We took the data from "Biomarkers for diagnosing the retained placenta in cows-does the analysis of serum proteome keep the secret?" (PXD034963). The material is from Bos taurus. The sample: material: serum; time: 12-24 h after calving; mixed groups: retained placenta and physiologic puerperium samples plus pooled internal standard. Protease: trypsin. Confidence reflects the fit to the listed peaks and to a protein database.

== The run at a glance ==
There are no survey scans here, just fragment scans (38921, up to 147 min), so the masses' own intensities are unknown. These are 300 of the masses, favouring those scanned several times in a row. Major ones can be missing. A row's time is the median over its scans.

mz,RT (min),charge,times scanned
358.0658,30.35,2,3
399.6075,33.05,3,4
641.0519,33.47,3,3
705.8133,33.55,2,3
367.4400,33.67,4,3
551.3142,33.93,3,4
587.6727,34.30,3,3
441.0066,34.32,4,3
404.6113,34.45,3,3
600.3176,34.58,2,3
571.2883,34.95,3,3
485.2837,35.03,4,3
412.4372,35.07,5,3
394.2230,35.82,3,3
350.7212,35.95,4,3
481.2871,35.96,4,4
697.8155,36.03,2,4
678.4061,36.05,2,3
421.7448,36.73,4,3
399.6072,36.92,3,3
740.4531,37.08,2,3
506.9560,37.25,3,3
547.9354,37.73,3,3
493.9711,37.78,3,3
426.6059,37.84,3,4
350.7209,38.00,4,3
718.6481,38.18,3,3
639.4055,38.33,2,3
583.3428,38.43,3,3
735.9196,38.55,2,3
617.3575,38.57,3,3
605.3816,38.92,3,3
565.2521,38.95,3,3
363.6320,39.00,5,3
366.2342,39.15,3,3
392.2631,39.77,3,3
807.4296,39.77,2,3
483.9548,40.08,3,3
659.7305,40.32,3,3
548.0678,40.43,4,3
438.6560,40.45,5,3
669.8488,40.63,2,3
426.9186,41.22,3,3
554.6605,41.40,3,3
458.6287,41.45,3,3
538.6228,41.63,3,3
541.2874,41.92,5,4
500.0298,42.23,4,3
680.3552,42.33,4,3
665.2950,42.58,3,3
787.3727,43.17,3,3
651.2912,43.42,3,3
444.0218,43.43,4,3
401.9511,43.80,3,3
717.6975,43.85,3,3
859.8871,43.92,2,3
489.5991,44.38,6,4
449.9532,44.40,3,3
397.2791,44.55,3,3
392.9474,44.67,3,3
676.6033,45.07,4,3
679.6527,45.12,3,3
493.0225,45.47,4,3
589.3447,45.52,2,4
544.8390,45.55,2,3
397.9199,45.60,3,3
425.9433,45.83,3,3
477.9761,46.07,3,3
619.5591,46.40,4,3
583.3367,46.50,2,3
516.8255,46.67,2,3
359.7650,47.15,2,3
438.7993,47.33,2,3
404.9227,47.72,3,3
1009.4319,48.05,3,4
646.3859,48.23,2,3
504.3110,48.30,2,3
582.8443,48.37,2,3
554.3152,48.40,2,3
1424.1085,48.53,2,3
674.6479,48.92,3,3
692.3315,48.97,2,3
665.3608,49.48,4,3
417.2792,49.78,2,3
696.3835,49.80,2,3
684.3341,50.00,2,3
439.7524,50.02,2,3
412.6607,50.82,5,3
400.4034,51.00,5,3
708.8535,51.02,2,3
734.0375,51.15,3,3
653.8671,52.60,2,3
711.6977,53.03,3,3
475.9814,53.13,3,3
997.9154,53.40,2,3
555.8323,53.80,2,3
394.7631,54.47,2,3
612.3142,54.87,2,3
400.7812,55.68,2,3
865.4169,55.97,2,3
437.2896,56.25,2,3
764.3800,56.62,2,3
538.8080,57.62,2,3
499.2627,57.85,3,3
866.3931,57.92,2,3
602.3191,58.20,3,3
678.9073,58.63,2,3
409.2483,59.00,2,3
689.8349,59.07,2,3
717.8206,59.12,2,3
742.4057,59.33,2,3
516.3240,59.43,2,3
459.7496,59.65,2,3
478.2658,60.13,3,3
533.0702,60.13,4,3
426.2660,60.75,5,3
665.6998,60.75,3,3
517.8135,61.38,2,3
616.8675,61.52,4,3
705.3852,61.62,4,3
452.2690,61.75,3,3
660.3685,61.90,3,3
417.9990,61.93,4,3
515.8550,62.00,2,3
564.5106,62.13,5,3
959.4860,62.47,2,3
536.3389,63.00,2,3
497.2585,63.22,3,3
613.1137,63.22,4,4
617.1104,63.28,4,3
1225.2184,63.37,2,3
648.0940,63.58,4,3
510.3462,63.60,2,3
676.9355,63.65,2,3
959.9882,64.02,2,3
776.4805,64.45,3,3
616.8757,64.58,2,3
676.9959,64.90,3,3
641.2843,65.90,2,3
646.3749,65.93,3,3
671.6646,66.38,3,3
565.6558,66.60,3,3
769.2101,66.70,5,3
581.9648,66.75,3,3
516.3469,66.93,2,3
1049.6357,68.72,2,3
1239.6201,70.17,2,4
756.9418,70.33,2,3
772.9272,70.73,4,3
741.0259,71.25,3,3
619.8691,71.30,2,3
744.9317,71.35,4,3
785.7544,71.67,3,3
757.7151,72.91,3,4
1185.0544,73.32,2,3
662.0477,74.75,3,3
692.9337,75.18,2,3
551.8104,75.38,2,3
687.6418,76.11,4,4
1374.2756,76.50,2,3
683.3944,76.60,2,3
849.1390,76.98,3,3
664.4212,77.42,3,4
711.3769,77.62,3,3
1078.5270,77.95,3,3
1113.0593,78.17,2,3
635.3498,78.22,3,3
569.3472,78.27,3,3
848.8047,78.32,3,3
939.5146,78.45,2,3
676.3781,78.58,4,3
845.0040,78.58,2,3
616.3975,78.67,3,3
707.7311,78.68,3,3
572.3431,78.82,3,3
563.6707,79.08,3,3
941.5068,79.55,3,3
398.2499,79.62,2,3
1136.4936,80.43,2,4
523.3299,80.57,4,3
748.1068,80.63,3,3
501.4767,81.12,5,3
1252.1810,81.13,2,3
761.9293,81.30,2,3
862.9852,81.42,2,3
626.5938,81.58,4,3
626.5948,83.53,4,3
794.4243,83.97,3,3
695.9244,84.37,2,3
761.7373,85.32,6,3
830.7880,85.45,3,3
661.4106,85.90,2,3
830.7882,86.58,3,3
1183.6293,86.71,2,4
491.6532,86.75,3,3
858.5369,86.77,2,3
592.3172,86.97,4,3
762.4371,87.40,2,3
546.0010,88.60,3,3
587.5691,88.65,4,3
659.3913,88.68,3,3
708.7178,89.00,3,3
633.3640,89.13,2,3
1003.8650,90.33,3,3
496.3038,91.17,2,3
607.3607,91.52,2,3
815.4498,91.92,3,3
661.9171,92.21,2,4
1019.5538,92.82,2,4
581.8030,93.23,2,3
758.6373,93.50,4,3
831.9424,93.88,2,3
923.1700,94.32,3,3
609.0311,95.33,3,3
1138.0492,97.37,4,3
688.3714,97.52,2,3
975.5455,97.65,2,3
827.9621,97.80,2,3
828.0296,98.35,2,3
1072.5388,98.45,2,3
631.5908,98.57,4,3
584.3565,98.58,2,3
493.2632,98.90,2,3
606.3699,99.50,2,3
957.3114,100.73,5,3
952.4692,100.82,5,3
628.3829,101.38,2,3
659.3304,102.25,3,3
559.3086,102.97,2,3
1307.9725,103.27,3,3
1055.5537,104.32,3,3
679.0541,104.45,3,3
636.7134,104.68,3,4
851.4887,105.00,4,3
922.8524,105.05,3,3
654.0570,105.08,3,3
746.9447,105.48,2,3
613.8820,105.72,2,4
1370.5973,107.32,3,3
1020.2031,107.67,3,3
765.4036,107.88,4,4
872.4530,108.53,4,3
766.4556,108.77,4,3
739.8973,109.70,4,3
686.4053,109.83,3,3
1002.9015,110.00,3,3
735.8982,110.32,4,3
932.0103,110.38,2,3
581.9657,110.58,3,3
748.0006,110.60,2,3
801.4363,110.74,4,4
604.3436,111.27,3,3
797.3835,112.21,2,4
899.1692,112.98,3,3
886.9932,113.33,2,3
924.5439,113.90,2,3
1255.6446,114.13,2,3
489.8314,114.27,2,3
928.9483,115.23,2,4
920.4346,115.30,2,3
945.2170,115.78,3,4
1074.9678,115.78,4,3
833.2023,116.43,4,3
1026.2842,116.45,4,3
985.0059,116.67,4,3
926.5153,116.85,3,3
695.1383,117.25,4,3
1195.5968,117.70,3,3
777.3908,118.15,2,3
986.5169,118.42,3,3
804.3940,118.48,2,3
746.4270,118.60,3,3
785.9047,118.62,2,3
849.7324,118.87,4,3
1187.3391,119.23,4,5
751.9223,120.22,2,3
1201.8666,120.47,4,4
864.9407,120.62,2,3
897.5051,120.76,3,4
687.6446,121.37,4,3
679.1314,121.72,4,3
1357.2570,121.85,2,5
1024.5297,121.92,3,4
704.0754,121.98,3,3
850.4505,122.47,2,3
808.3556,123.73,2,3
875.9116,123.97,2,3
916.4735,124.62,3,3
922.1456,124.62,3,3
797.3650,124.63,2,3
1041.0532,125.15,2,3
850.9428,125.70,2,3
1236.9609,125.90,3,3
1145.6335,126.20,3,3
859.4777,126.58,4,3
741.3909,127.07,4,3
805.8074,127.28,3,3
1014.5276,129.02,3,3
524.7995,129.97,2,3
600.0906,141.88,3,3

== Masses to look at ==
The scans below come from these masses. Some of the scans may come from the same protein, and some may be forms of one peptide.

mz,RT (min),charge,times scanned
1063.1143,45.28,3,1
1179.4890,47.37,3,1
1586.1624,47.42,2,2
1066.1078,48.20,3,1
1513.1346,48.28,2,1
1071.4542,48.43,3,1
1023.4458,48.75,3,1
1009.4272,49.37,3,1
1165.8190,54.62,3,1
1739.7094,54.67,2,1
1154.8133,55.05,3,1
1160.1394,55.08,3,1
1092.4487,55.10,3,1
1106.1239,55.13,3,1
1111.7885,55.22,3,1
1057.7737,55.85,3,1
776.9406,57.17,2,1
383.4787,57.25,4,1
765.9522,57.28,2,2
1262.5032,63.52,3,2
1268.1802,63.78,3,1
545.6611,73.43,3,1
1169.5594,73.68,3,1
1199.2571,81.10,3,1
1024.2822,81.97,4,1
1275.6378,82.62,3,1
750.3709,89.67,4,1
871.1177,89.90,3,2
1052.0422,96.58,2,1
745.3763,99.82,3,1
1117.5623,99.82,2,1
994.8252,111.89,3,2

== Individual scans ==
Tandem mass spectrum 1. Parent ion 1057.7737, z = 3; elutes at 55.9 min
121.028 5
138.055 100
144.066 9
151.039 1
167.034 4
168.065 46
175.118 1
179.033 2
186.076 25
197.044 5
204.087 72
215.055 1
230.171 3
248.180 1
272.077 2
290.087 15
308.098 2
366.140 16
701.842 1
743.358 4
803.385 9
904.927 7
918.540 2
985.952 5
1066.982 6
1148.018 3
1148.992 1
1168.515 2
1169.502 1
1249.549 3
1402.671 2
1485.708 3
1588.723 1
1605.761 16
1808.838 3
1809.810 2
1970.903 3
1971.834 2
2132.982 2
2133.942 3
Peptide: not identified

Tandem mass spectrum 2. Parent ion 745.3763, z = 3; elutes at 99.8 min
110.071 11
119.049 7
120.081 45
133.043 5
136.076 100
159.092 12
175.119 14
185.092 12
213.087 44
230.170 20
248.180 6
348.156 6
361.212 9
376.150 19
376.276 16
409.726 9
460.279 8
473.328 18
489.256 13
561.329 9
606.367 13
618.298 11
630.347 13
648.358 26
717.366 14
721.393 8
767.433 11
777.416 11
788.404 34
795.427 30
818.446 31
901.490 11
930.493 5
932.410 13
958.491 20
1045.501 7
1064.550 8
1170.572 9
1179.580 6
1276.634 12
Peptide: (+229.16)-MVTSFYPDYIAVEWQR
Conf.: very strong
Peaks accounted for: 175.119 y1+ | 489.256 y3+ | 618.298 y4+ | 717.366 y5+ | 788.404 y6+ | 901.490 y7+ | 1064.550 y8+ | 1179.580 y9+ | 1276.634 y10+ | 361.212 b1+ | 460.279 b2+ | 561.329 b3+ | 648.358 b4+ | 795.427 b5+ | 958.491 b6+ | 1170.572 b8+ | 630.347 b4-H2O+ | 777.416 b5-H2O+ | 767.433 a5+ | 930.493 a6+ | 185.092 internal PD-CO | 213.087 internal PD | 376.150 internal YPD | 120.081 immonium F | 136.076 immonium Y | 159.092 immonium W | 230.170 tag ion

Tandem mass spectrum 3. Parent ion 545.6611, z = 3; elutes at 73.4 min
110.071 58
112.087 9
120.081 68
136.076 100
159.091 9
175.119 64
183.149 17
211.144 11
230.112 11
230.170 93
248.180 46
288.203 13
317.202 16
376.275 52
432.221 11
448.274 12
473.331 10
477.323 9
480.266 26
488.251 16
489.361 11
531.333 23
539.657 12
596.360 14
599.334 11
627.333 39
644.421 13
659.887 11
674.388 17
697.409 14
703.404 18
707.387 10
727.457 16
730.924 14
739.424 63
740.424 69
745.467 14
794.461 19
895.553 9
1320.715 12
Peptide: (+229.16)-SYFLYSK(+229.16)LR
Conf.: very strong
Peaks accounted for: 175.119 y1+ | 288.203 y2+ | 895.553 y5+ | 659.887 y8++ | 317.202 b1+ | 480.266 b2+ | 627.333 b3+ | 674.388 b7++ | 730.924 b8++ | 599.334 a3+ | 539.657 precursor-H2O+++ | 112.087 immonium R-NH3 | 120.081 immonium F | 136.076 immonium Y | 230.170 tag ion

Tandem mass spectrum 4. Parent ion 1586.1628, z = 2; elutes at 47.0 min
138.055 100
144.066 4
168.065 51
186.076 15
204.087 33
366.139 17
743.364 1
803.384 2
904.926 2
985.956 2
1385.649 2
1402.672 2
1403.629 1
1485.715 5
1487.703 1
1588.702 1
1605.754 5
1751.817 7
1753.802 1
Peptide: no peptide assigned

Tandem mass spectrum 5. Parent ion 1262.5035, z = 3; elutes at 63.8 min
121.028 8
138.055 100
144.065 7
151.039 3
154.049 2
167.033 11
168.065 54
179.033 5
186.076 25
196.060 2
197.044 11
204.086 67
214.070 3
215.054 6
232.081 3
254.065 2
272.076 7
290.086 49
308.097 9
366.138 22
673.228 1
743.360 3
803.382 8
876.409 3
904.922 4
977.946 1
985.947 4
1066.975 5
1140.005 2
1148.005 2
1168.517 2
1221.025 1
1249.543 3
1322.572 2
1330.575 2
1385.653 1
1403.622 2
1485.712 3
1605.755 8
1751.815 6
Peptide: no confident match

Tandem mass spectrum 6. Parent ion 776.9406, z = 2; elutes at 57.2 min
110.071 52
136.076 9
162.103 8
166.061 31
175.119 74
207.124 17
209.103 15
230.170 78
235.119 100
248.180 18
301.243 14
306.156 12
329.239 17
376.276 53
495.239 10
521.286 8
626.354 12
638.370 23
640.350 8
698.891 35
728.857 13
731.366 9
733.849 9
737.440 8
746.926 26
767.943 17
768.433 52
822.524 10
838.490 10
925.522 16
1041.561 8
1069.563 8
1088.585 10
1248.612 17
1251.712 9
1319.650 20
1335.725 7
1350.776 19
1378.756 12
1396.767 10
Peptide: (+229.16)-VHNEGLPAPIVR and a sodium ion in place of a proton (+21.982 Da), position not fixed by the fragments
Conf.: weak
Peaks accounted for: 175.119 y1+ | 822.524 y8+ | 329.239 b1+ | 731.366 b4+ | 1069.563 b8+ | 640.350 b10++ | 1378.756 b11+ | 301.243 a1+ | 1041.561 a8+ | 1350.776 a11+ | 767.943 precursor-H2O++ | 768.433 precursor-NH3++ | 110.071 immonium H | 230.170 tag ion

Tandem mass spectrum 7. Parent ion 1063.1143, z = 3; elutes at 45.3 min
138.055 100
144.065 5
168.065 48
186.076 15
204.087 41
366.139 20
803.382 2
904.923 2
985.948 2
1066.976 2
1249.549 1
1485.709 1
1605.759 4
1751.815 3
Peptide: no reliable match

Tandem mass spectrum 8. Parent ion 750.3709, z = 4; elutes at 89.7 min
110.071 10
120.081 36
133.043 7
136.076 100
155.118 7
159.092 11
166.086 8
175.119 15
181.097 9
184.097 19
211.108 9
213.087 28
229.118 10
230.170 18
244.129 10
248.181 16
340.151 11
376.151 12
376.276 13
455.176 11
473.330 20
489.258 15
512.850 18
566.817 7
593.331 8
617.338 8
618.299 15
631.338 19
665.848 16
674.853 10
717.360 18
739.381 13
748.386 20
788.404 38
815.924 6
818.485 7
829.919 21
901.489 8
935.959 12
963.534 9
Compared with scan 2, this peptide measures about 764.35 Da heavier. The peaks in common include that scan's y1+, y3+, y4+, y6+ and y7+.
Peptide: (+229.16)-STVSLTC(+57.02)M(+15.99)VTSFYPDYIAVEWQR
Conf.: strong
Peaks accounted for: 175.119 y1+ | 489.258 y3+ | 618.299 y4+ | 788.404 y6+ | 901.489 y7+ | 818.485 b6+ | 211.108 internal VE-H2O | 213.087 internal PD | 229.118 internal VE | 376.151 internal YPD | 120.081 immonium F | 133.043 immonium C(cam) | 136.076 immonium Y | 159.092 immonium W | 230.170 tag ion

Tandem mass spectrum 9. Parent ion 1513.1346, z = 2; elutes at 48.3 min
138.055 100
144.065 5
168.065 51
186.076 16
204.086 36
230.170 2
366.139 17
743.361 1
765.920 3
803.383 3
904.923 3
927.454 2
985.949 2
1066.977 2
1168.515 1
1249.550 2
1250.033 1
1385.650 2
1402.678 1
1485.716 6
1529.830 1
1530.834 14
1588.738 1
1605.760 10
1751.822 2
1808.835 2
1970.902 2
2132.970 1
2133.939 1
Peptide: no reliable match

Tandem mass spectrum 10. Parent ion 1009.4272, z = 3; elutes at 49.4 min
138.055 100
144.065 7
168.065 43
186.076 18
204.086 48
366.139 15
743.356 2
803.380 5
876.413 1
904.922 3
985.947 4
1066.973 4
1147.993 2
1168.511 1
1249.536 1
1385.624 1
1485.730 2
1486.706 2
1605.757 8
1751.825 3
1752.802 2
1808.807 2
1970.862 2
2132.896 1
Peptide: not identified

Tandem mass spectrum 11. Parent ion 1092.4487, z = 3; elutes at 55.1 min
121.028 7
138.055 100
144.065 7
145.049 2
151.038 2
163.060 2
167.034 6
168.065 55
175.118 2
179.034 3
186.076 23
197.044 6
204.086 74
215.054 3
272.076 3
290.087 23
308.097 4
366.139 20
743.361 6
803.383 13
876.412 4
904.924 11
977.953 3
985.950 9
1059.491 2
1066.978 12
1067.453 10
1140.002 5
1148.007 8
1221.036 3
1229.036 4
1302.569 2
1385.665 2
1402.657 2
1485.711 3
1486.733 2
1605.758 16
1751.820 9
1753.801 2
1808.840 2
Peptide: unassigned

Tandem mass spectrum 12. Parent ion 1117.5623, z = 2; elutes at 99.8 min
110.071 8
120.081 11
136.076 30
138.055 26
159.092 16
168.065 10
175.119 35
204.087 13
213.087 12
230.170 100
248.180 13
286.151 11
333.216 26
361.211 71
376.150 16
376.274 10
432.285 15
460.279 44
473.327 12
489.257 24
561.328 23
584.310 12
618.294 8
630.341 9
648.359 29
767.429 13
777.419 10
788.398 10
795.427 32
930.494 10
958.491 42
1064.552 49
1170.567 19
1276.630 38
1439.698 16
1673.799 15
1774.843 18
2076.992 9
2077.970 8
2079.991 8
Same neutral mass as scan 2, at another charge and at about the same time. Shared peaks include scan 2's b6+, b8+, y1+, y3+, y4+, y6+, y8+ and y10+.
Peptide: (+229.16)-MVTSFYPDYIAVEWQR
Conf.: very strong
Peaks accounted for: 175.119 y1+ | 489.257 y3+ | 618.294 y4+ | 788.398 y6+ | 1064.552 y8+ | 1276.630 y10+ | 1439.698 y11+ | 1673.799 y13+ | 1774.843 y14+ | 361.211 b1+ | 460.279 b2+ | 561.328 b3+ | 648.359 b4+ | 795.427 b5+ | 958.491 b6+ | 1170.567 b8+ | 286.151 y2-NH3+ | 777.419 b5-H2O+ | 333.216 a1+ | 432.285 a2+ | 767.429 a5+ | 930.494 a6+ | 213.087 internal PD | 376.150 internal YPD | 120.081 immonium F | 136.076 immonium Y | 159.092 immonium W | 230.170 tag ion

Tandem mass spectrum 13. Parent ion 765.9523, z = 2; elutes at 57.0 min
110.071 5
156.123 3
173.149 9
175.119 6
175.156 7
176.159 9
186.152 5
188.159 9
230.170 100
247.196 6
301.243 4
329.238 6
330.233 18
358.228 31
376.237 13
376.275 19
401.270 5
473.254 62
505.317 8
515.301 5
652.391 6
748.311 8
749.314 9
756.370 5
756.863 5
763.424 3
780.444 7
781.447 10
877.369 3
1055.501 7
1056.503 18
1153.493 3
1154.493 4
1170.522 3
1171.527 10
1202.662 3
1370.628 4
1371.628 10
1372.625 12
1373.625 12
Peptide: (+229.16)-VHNEGLPAPIVR
Conf.: weak
Peaks accounted for: 175.119 y1+ | 1202.662 y11+ | 329.238 b1+ | 301.243 a1+ | 110.071 immonium H | 230.170 tag ion

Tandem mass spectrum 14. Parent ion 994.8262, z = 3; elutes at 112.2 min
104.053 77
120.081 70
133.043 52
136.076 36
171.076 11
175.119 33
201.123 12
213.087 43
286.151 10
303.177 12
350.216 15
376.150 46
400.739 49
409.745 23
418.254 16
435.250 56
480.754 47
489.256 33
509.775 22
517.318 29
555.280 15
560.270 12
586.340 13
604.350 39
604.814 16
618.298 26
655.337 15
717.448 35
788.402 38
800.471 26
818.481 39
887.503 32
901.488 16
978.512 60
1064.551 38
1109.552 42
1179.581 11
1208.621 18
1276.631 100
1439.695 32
Relative to scan 8, the neutral mass is about 16.00 Da lighter. Recurring here: scan 8's b6+, y1+, y3+, y4+, y6+ and y7+.
Peptide: (+229.16)-STVSLTC(+57.02)MVTSFYPDYIAVEWQR
Conf.: very strong
Peaks accounted for: 175.119 y1+ | 303.177 y2+ | 489.256 y3+ | 618.298 y4+ | 788.402 y6+ | 901.488 y7+ | 1064.551 y8+ | 1179.581 y9+ | 1276.631 y10+ | 1439.695 y11+ | 418.254 b2+ | 517.318 b3+ | 604.350 b4+ | 818.481 b6+ | 978.512 b7+ | 1109.552 b8+ | 1208.621 b9+ | 286.151 y2-NH3+ | 586.340 b4-H2O+ | 800.471 b6-H2O+ | 201.123 internal TV | 213.087 internal PD | 376.150 internal YPD | 560.270 internal PDYIA | 104.053 immonium M | 120.081 immonium F | 133.043 immonium C(cam) | 136.076 immonium Y

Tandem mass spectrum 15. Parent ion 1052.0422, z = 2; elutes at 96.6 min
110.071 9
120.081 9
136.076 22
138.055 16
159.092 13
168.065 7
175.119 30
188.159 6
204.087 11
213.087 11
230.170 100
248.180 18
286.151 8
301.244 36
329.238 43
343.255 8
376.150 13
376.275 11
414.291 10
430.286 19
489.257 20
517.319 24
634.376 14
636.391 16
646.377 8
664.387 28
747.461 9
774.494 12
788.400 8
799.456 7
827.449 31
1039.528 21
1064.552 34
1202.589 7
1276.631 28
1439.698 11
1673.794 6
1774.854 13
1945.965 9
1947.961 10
Compared with scan 2, this peptide measures about 131.04 Da lighter. Shared peaks include that scan's y1+, y3+, y6+, y8+ and y10+. Moved by the same mass: scan 2's b2+ to 329.238 (b1+ here), b3+ to 430.286 (b2+ here), b4+ to 517.319 (b3+ here), b5+ to 664.387 (b4+ here), b6+ to 827.449 (b5+ here).
Peptide: (+229.16)-VTSFYPDYIAVEWQR
Conf.: very strong
Peaks accounted for: 175.119 y1+ | 489.257 y3+ | 788.400 y6+ | 1064.552 y8+ | 1276.631 y10+ | 1439.698 y11+ | 1673.794 y13+ | 1774.854 y14+ | 329.238 b1+ | 430.286 b2+ | 517.319 b3+ | 664.387 b4+ | 827.449 b5+ | 1039.528 b7+ | 1202.589 b8+ | 286.151 y2-NH3+ | 646.377 b4-H2O+ | 301.244 a1+ | 636.391 a4+ | 799.456 a5+ | 213.087 internal PD | 376.150 internal YPD | 120.081 immonium F | 136.076 immonium Y | 159.092 immonium W | 230.170 tag ion

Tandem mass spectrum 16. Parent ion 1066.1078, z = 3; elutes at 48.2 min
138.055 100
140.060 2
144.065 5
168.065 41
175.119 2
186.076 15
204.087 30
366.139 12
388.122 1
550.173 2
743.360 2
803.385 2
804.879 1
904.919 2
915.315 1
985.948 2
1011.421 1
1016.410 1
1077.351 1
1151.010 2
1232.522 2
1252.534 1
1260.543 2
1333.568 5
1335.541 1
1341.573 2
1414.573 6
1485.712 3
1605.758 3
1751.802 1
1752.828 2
Peptide: no confident match

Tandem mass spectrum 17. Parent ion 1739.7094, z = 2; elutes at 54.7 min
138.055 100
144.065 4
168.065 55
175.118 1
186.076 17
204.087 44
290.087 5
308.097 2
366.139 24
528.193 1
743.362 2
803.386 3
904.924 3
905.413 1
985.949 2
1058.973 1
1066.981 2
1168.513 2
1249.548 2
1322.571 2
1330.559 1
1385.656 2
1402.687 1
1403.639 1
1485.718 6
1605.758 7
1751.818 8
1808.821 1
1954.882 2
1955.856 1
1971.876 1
Peptide: no confident match

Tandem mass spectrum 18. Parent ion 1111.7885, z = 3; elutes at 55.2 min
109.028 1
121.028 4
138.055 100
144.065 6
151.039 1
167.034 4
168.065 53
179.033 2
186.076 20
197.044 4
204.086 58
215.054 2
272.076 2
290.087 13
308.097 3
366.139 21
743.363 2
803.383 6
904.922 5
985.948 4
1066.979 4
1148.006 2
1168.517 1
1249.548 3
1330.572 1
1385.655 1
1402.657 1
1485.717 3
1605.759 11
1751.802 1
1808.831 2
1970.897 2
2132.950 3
Peptide: none found

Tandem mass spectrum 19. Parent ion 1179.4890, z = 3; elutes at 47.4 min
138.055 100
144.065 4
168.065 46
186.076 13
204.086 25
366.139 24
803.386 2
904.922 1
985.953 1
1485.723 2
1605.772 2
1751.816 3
Peptide: not identified

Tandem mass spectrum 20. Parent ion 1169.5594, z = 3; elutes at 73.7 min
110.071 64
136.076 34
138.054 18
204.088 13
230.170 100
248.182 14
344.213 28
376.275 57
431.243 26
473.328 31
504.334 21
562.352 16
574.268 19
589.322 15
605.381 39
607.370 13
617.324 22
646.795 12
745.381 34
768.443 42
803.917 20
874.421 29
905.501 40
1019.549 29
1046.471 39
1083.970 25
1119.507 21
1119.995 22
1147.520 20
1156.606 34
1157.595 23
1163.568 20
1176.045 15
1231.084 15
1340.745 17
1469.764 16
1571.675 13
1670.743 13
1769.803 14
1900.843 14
Peptide: (+229.16)-NSWQEGDTYTC(+57.02)VVMHEALHNHYTQK(+229.16)
Conf.: very strong
Peaks accounted for: 376.275 y1+ | 504.334 y2+ | 605.381 y3+ | 768.443 y4+ | 905.501 y5+ | 1019.549 y6+ | 1156.606 y7+ | 1340.745 y9+ | 1469.764 y10+ | 803.917 y11++ | 1231.084 y18++ | 344.213 b1+ | 431.243 b2+ | 617.324 b3+ | 745.381 b4+ | 874.421 b5+ | 1046.471 b7+ | 1147.520 b8+ | 1571.675 b11+ | 1670.743 b12+ | 1769.803 b13+ | 1900.843 b14+ | 1083.970 b16++ | 1119.507 b17++ | 1176.045 b18++ | 589.322 a3+ | 1163.568 precursor-H2O+++ | 110.071 immonium H | 136.076 immonium Y | 230.170 tag ion

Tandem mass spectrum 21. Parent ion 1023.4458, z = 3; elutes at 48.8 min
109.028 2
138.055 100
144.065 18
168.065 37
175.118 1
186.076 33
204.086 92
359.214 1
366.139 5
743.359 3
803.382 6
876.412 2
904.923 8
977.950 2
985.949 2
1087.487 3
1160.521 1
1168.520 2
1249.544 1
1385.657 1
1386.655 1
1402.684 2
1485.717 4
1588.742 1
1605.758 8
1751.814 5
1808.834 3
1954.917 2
Peptide: (+229.16)-EEQFNSTYR with an N-glycan of about 1664 Da, composition not settled, taking the precursor as the M+2 isotope peak
Conf.: strong
Peaks accounted for: 175.118 y1+ | 359.214 b1+ | 138.055 ox HexNAc fragment | 144.065 ox HexNAc fragment | 168.065 ox HexNAc-2H2O | 186.076 ox HexNAc-H2O | 204.086 ox HexNAc | 366.139 ox HexHexNAc | 803.382 Y1++ | 904.923 Y2++ | 985.949 Y3++ | 1402.684 Y0+ | 1605.758 Y1+ | 1808.834 Y2+

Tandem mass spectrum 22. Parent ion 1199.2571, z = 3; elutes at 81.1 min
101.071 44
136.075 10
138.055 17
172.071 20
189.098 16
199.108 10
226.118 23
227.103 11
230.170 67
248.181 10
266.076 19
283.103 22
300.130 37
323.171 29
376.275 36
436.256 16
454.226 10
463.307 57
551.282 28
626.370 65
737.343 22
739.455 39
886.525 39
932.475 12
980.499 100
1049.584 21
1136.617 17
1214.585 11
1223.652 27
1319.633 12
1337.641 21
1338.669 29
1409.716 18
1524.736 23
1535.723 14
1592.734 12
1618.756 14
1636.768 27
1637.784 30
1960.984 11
Peptide: NGQPESEDK(+229.16)YGTTPPQLDADSSYFLYSK(+229.16)
Conf.: very strong
Peaks accounted for: 376.275 y1+ | 463.307 y2+ | 626.370 y3+ | 739.455 y4+ | 886.525 y5+ | 1049.584 y6+ | 1136.617 y7+ | 1223.652 y8+ | 1338.669 y9+ | 1409.716 y10+ | 1524.736 y11+ | 980.499 y15++ | 172.071 b2+ | 300.130 b3+ | 1214.585 b9+ | 1535.723 b12+ | 1636.768 b13+ | 283.103 b3-NH3+ | 1618.756 b13-H2O+ | 199.108 internal TP | 226.118 internal QP | 227.103 internal PE | 323.171 internal PPQ | 436.256 internal PPQL | 454.226 internal PQLD | 551.282 internal PPQLD | 101.071 immonium Q | 136.075 immonium Y | 230.170 tag ion | 1637.784 b13+ M+1

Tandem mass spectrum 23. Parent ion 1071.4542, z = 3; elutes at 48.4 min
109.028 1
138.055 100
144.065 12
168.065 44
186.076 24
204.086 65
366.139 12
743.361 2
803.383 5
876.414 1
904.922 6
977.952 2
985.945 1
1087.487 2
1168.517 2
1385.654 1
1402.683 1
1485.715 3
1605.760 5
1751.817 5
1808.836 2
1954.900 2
Peptide: unassigned

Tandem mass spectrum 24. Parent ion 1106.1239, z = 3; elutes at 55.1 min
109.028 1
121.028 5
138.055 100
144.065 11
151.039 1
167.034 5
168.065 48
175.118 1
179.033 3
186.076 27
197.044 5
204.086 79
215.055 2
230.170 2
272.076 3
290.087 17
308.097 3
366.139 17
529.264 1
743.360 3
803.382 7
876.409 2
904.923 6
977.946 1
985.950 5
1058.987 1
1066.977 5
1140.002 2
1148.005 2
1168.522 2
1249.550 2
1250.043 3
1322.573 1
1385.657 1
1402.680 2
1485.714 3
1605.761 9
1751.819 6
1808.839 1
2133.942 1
Peptide: no reliable match

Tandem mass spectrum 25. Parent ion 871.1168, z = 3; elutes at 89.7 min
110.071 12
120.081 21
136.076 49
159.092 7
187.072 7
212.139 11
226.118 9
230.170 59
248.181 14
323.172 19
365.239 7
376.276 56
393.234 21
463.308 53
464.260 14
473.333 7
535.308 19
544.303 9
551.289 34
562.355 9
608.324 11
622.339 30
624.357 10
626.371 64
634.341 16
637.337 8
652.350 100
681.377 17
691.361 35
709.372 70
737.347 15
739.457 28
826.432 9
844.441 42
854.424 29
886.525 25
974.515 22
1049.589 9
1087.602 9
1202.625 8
Against scan 22, the neutral mass is about 984.42 Da lighter. Shared peaks include scan 22's y1+, y2+, y3+, y4+, y5+ and y6+. Shifted by that mass: that scan's b13+ to 652.350 (b4+ here).
Peptide: (+229.16)-YGTTPPQLDADSSYFLYSK(+229.16)
Conf.: very strong
Peaks accounted for: 376.276 y1+ | 463.308 y2+ | 626.371 y3+ | 739.457 y4+ | 886.525 y5+ | 1049.589 y6+ | 393.234 b1+ | 652.350 b4+ | 974.515 b7+ | 1087.602 b8+ | 1202.625 b9+ | 634.341 b4-H2O+ | 365.239 a1+ | 624.357 a4+ | 187.072 internal DA | 226.118 internal PQ | 323.172 internal PPQ | 120.081 immonium F | 136.076 immonium Y | 230.170 tag ion

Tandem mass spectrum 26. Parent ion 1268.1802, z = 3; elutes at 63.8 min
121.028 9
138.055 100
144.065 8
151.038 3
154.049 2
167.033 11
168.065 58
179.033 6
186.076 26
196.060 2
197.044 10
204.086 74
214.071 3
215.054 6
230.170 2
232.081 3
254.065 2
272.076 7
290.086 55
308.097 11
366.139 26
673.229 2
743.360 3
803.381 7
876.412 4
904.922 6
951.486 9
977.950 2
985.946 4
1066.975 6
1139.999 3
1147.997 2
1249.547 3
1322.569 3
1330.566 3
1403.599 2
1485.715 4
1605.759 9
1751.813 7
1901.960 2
Peptide: unknown

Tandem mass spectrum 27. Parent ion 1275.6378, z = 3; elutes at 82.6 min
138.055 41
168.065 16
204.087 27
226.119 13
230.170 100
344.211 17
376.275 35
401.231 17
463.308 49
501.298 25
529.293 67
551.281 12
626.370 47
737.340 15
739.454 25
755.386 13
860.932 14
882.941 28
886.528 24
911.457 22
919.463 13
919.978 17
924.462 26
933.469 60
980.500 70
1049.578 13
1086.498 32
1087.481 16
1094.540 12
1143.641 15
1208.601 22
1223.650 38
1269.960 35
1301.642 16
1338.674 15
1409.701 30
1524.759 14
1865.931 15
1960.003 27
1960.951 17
Relative to scan 22, this peptide measures about 229.14 Da heavier. Shared peaks include that scan's y4+, y5+, y6+, y8+, y9+, y10+, y11+ and y15++. Moved by the same mass: that scan's b13+ to 1865.931.
Peptide: (+229.16)-NGQPESEDK(+229.16)YGTTPPQLDADSSYFLYSK(+229.16)
Conf.: very strong
Peaks accounted for: 376.275 y1+ | 463.308 y2+ | 626.370 y3+ | 739.454 y4+ | 886.528 y5+ | 1049.578 y6+ | 1223.650 y8+ | 1338.674 y9+ | 1409.701 y10+ | 1524.759 y11+ | 1960.003 y15+ | 980.500 y15++ | 344.211 b1+ | 401.231 b2+ | 529.293 b3+ | 755.386 b5+ | 1086.498 b8+ | 882.941 b12++ | 1865.931 b13+ | 933.469 b13++ | 1094.540 b16++ | 1208.601 b18++ | 1301.642 b20++ | 924.462 b13-H2O++ | 501.298 a3+ | 1269.960 precursor-NH3+++ | 226.119 internal QP | 551.281 internal PPQLD | 230.170 tag ion

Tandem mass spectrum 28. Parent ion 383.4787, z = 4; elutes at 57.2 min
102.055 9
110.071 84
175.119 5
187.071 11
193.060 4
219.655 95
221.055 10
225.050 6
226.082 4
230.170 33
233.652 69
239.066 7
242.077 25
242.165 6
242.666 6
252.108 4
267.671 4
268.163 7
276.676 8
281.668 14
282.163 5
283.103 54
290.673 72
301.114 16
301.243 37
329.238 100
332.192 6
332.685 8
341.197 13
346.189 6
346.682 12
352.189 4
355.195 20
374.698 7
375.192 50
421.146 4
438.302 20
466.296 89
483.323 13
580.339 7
Peptide: (+229.16)-VHNEGLPAPIVR
Conf.: strong
Peaks accounted for: 175.119 y1+ | 242.666 y4++ | 329.238 b1+ | 466.296 b2+ | 233.652 b2++ | 580.339 b3+ | 290.673 b3++ | 355.195 b4++ | 281.668 b3-H2O++ | 282.163 b3-NH3++ | 346.189 b4-H2O++ | 346.682 b4-NH3++ | 374.698 b5-H2O++ | 375.192 b5-NH3++ | 301.243 a1+ | 438.302 a2+ | 187.071 internal EG | 252.108 internal HN | 283.103 internal NEG-H2O | 301.114 internal NEG | 102.055 immonium E | 110.071 immonium H | 230.170 tag ion

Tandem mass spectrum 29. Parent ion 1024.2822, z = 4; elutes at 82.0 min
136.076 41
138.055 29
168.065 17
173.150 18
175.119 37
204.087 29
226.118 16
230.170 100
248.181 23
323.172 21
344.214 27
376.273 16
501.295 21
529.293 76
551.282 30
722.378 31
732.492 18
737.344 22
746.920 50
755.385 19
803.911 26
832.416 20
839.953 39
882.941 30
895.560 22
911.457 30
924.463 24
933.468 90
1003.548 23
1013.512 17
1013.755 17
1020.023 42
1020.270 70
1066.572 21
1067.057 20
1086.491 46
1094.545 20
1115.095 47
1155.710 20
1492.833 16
Against scan 27, this peptide measures about 269.21 Da heavier. Recurring here: that scan's b1+, b3+, b5+, b8+, b12++, b13++ and b16++. Moved by the same mass, divided by the ion's charge: scan 27's y3+ to 895.560 (y5+ here), y5+ to 1155.710 (y7+ here), y8+ to 1492.833 (y10+ here), y15++ to 1115.095 (y17++ here).
Peptide: (+229.16)-NGQPESEDK(+229.16)YGTTPPQLDADSSYFLYSK(+229.16)LR
Conf.: very strong
Peaks accounted for: 175.119 y1+ | 732.492 y4+ | 895.560 y5+ | 1155.710 y7+ | 1492.833 y10+ | 746.920 y10++ | 839.953 y12++ | 1066.572 y16++ | 1115.095 y17++ | 1003.548 y22+++ | 344.214 b1+ | 529.293 b3+ | 755.385 b5+ | 1086.491 b8+ | 722.378 b9++ | 803.911 b10++ | 832.416 b11++ | 882.941 b12++ | 933.468 b13++ | 1094.545 b16++ | 924.463 b13-H2O++ | 501.295 a3+ | 1020.023 precursor-NH3++++ | 226.118 internal QP | 323.172 internal PPQ | 551.282 internal PPQLD | 136.076 immonium Y | 230.170 tag ion | 1020.270 precursor-NH3++++ M+1

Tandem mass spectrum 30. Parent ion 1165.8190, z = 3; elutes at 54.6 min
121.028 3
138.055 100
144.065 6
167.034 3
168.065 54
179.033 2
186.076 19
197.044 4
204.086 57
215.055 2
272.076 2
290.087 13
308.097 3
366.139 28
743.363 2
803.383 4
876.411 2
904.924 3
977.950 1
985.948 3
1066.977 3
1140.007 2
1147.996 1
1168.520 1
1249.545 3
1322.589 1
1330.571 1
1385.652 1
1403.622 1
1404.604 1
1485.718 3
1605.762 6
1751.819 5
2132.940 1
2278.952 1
Peptide: unknown

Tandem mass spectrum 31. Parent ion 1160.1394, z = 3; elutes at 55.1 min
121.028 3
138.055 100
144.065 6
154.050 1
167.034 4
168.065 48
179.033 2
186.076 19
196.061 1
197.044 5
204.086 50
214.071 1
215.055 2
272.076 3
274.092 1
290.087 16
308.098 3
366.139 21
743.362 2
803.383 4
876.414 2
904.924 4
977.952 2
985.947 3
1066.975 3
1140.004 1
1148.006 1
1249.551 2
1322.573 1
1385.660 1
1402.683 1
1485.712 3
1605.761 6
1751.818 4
Peptide: not identified

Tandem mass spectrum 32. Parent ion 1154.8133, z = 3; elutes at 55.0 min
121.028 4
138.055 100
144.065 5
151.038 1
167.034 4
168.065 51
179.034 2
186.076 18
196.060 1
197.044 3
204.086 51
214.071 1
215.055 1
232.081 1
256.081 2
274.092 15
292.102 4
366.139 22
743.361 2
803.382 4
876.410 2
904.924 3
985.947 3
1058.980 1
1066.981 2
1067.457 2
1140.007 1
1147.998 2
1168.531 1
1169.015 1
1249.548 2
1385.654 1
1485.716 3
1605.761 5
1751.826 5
Peptide: no reliable match

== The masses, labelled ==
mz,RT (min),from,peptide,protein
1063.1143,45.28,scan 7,no label,-
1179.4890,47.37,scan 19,no label,-
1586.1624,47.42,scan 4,no label,-
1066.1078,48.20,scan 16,no label,-
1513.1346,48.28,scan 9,no label,-
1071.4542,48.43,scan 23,no label,-
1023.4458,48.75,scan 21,"(+229.16)-EEQFNSTYR carrying about 1664 Da of N-glycan of unsettled composition, taking the precursor as the M+2 isotope peak",Ig-like domain-containing protein (A0A3Q1M3L6)
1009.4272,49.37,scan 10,no label,-
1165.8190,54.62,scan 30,no label,-
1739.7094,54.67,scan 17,no label,-
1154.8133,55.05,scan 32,no label,-
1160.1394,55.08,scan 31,no label,-
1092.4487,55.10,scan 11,no label,-
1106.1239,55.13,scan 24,no label,-
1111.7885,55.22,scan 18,no label,-
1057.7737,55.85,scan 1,no label,-
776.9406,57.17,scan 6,(+229.16)-VHNEGLPAPIVR with a sodium ion in place of a proton (+21.982 Da); the site is not settled (only a guess),"Ig-like domain-containing protein (A0A3Q1M3L6), if the peptide is right"
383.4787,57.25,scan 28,(+229.16)-VHNEGLPAPIVR,Ig-like domain-containing protein (A0A3Q1M3L6)
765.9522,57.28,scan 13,(+229.16)-VHNEGLPAPIVR (uncertain),"Ig-like domain-containing protein (A0A3Q1M3L6), if the peptide is right"
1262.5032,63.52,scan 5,no label,-
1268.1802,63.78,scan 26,no label,-
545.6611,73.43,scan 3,(+229.16)-SYFLYSK(+229.16)LR,Ig-like domain-containing protein (A0A3Q1M3L6)
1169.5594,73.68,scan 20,(+229.16)-NSWQEGDTYTC(+57.02)VVMHEALHNHYTQK(+229.16),Ig-like domain-containing protein (A0A3Q1M3L6)
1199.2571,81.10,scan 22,NGQPESEDK(+229.16)YGTTPPQLDADSSYFLYSK(+229.16),Ig-like domain-containing protein (A0A3Q1M3L6)
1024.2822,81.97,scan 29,(+229.16)-NGQPESEDK(+229.16)YGTTPPQLDADSSYFLYSK(+229.16)LR,Ig-like domain-containing protein (A0A3Q1M3L6)
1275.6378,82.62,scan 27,(+229.16)-NGQPESEDK(+229.16)YGTTPPQLDADSSYFLYSK(+229.16),Ig-like domain-containing protein (A0A3Q1M3L6)
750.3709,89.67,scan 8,(+229.16)-STVSLTC(+57.02)M(+15.99)VTSFYPDYIAVEWQR,Ig-like domain-containing protein (A0A3Q1M3L6)
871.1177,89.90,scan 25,(+229.16)-YGTTPPQLDADSSYFLYSK(+229.16),Ig-like domain-containing protein (A0A3Q1M3L6)
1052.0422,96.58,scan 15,(+229.16)-VTSFYPDYIAVEWQR,Ig-like domain-containing protein (A0A3Q1M3L6)
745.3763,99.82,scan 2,(+229.16)-MVTSFYPDYIAVEWQR,Ig-like domain-containing protein (A0A3Q1M3L6)
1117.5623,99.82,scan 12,(+229.16)-MVTSFYPDYIAVEWQR,Ig-like domain-containing protein (A0A3Q1M3L6)
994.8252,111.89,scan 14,(+229.16)-STVSLTC(+57.02)MVTSFYPDYIAVEWQR,Ig-like domain-containing protein (A0A3Q1M3L6)

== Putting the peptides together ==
- Scans 2, 3, 8, 12, 14, 15, 20, 21, 22, 25, 27, 28 and 29: 10 peptides of Ig-like domain-containing protein (A0A3Q1M3L6). These scans cover residues 199-207, 229-240, 267-319 and 323-347 of its 425 residues. Scans 6 and 13 may belong here too.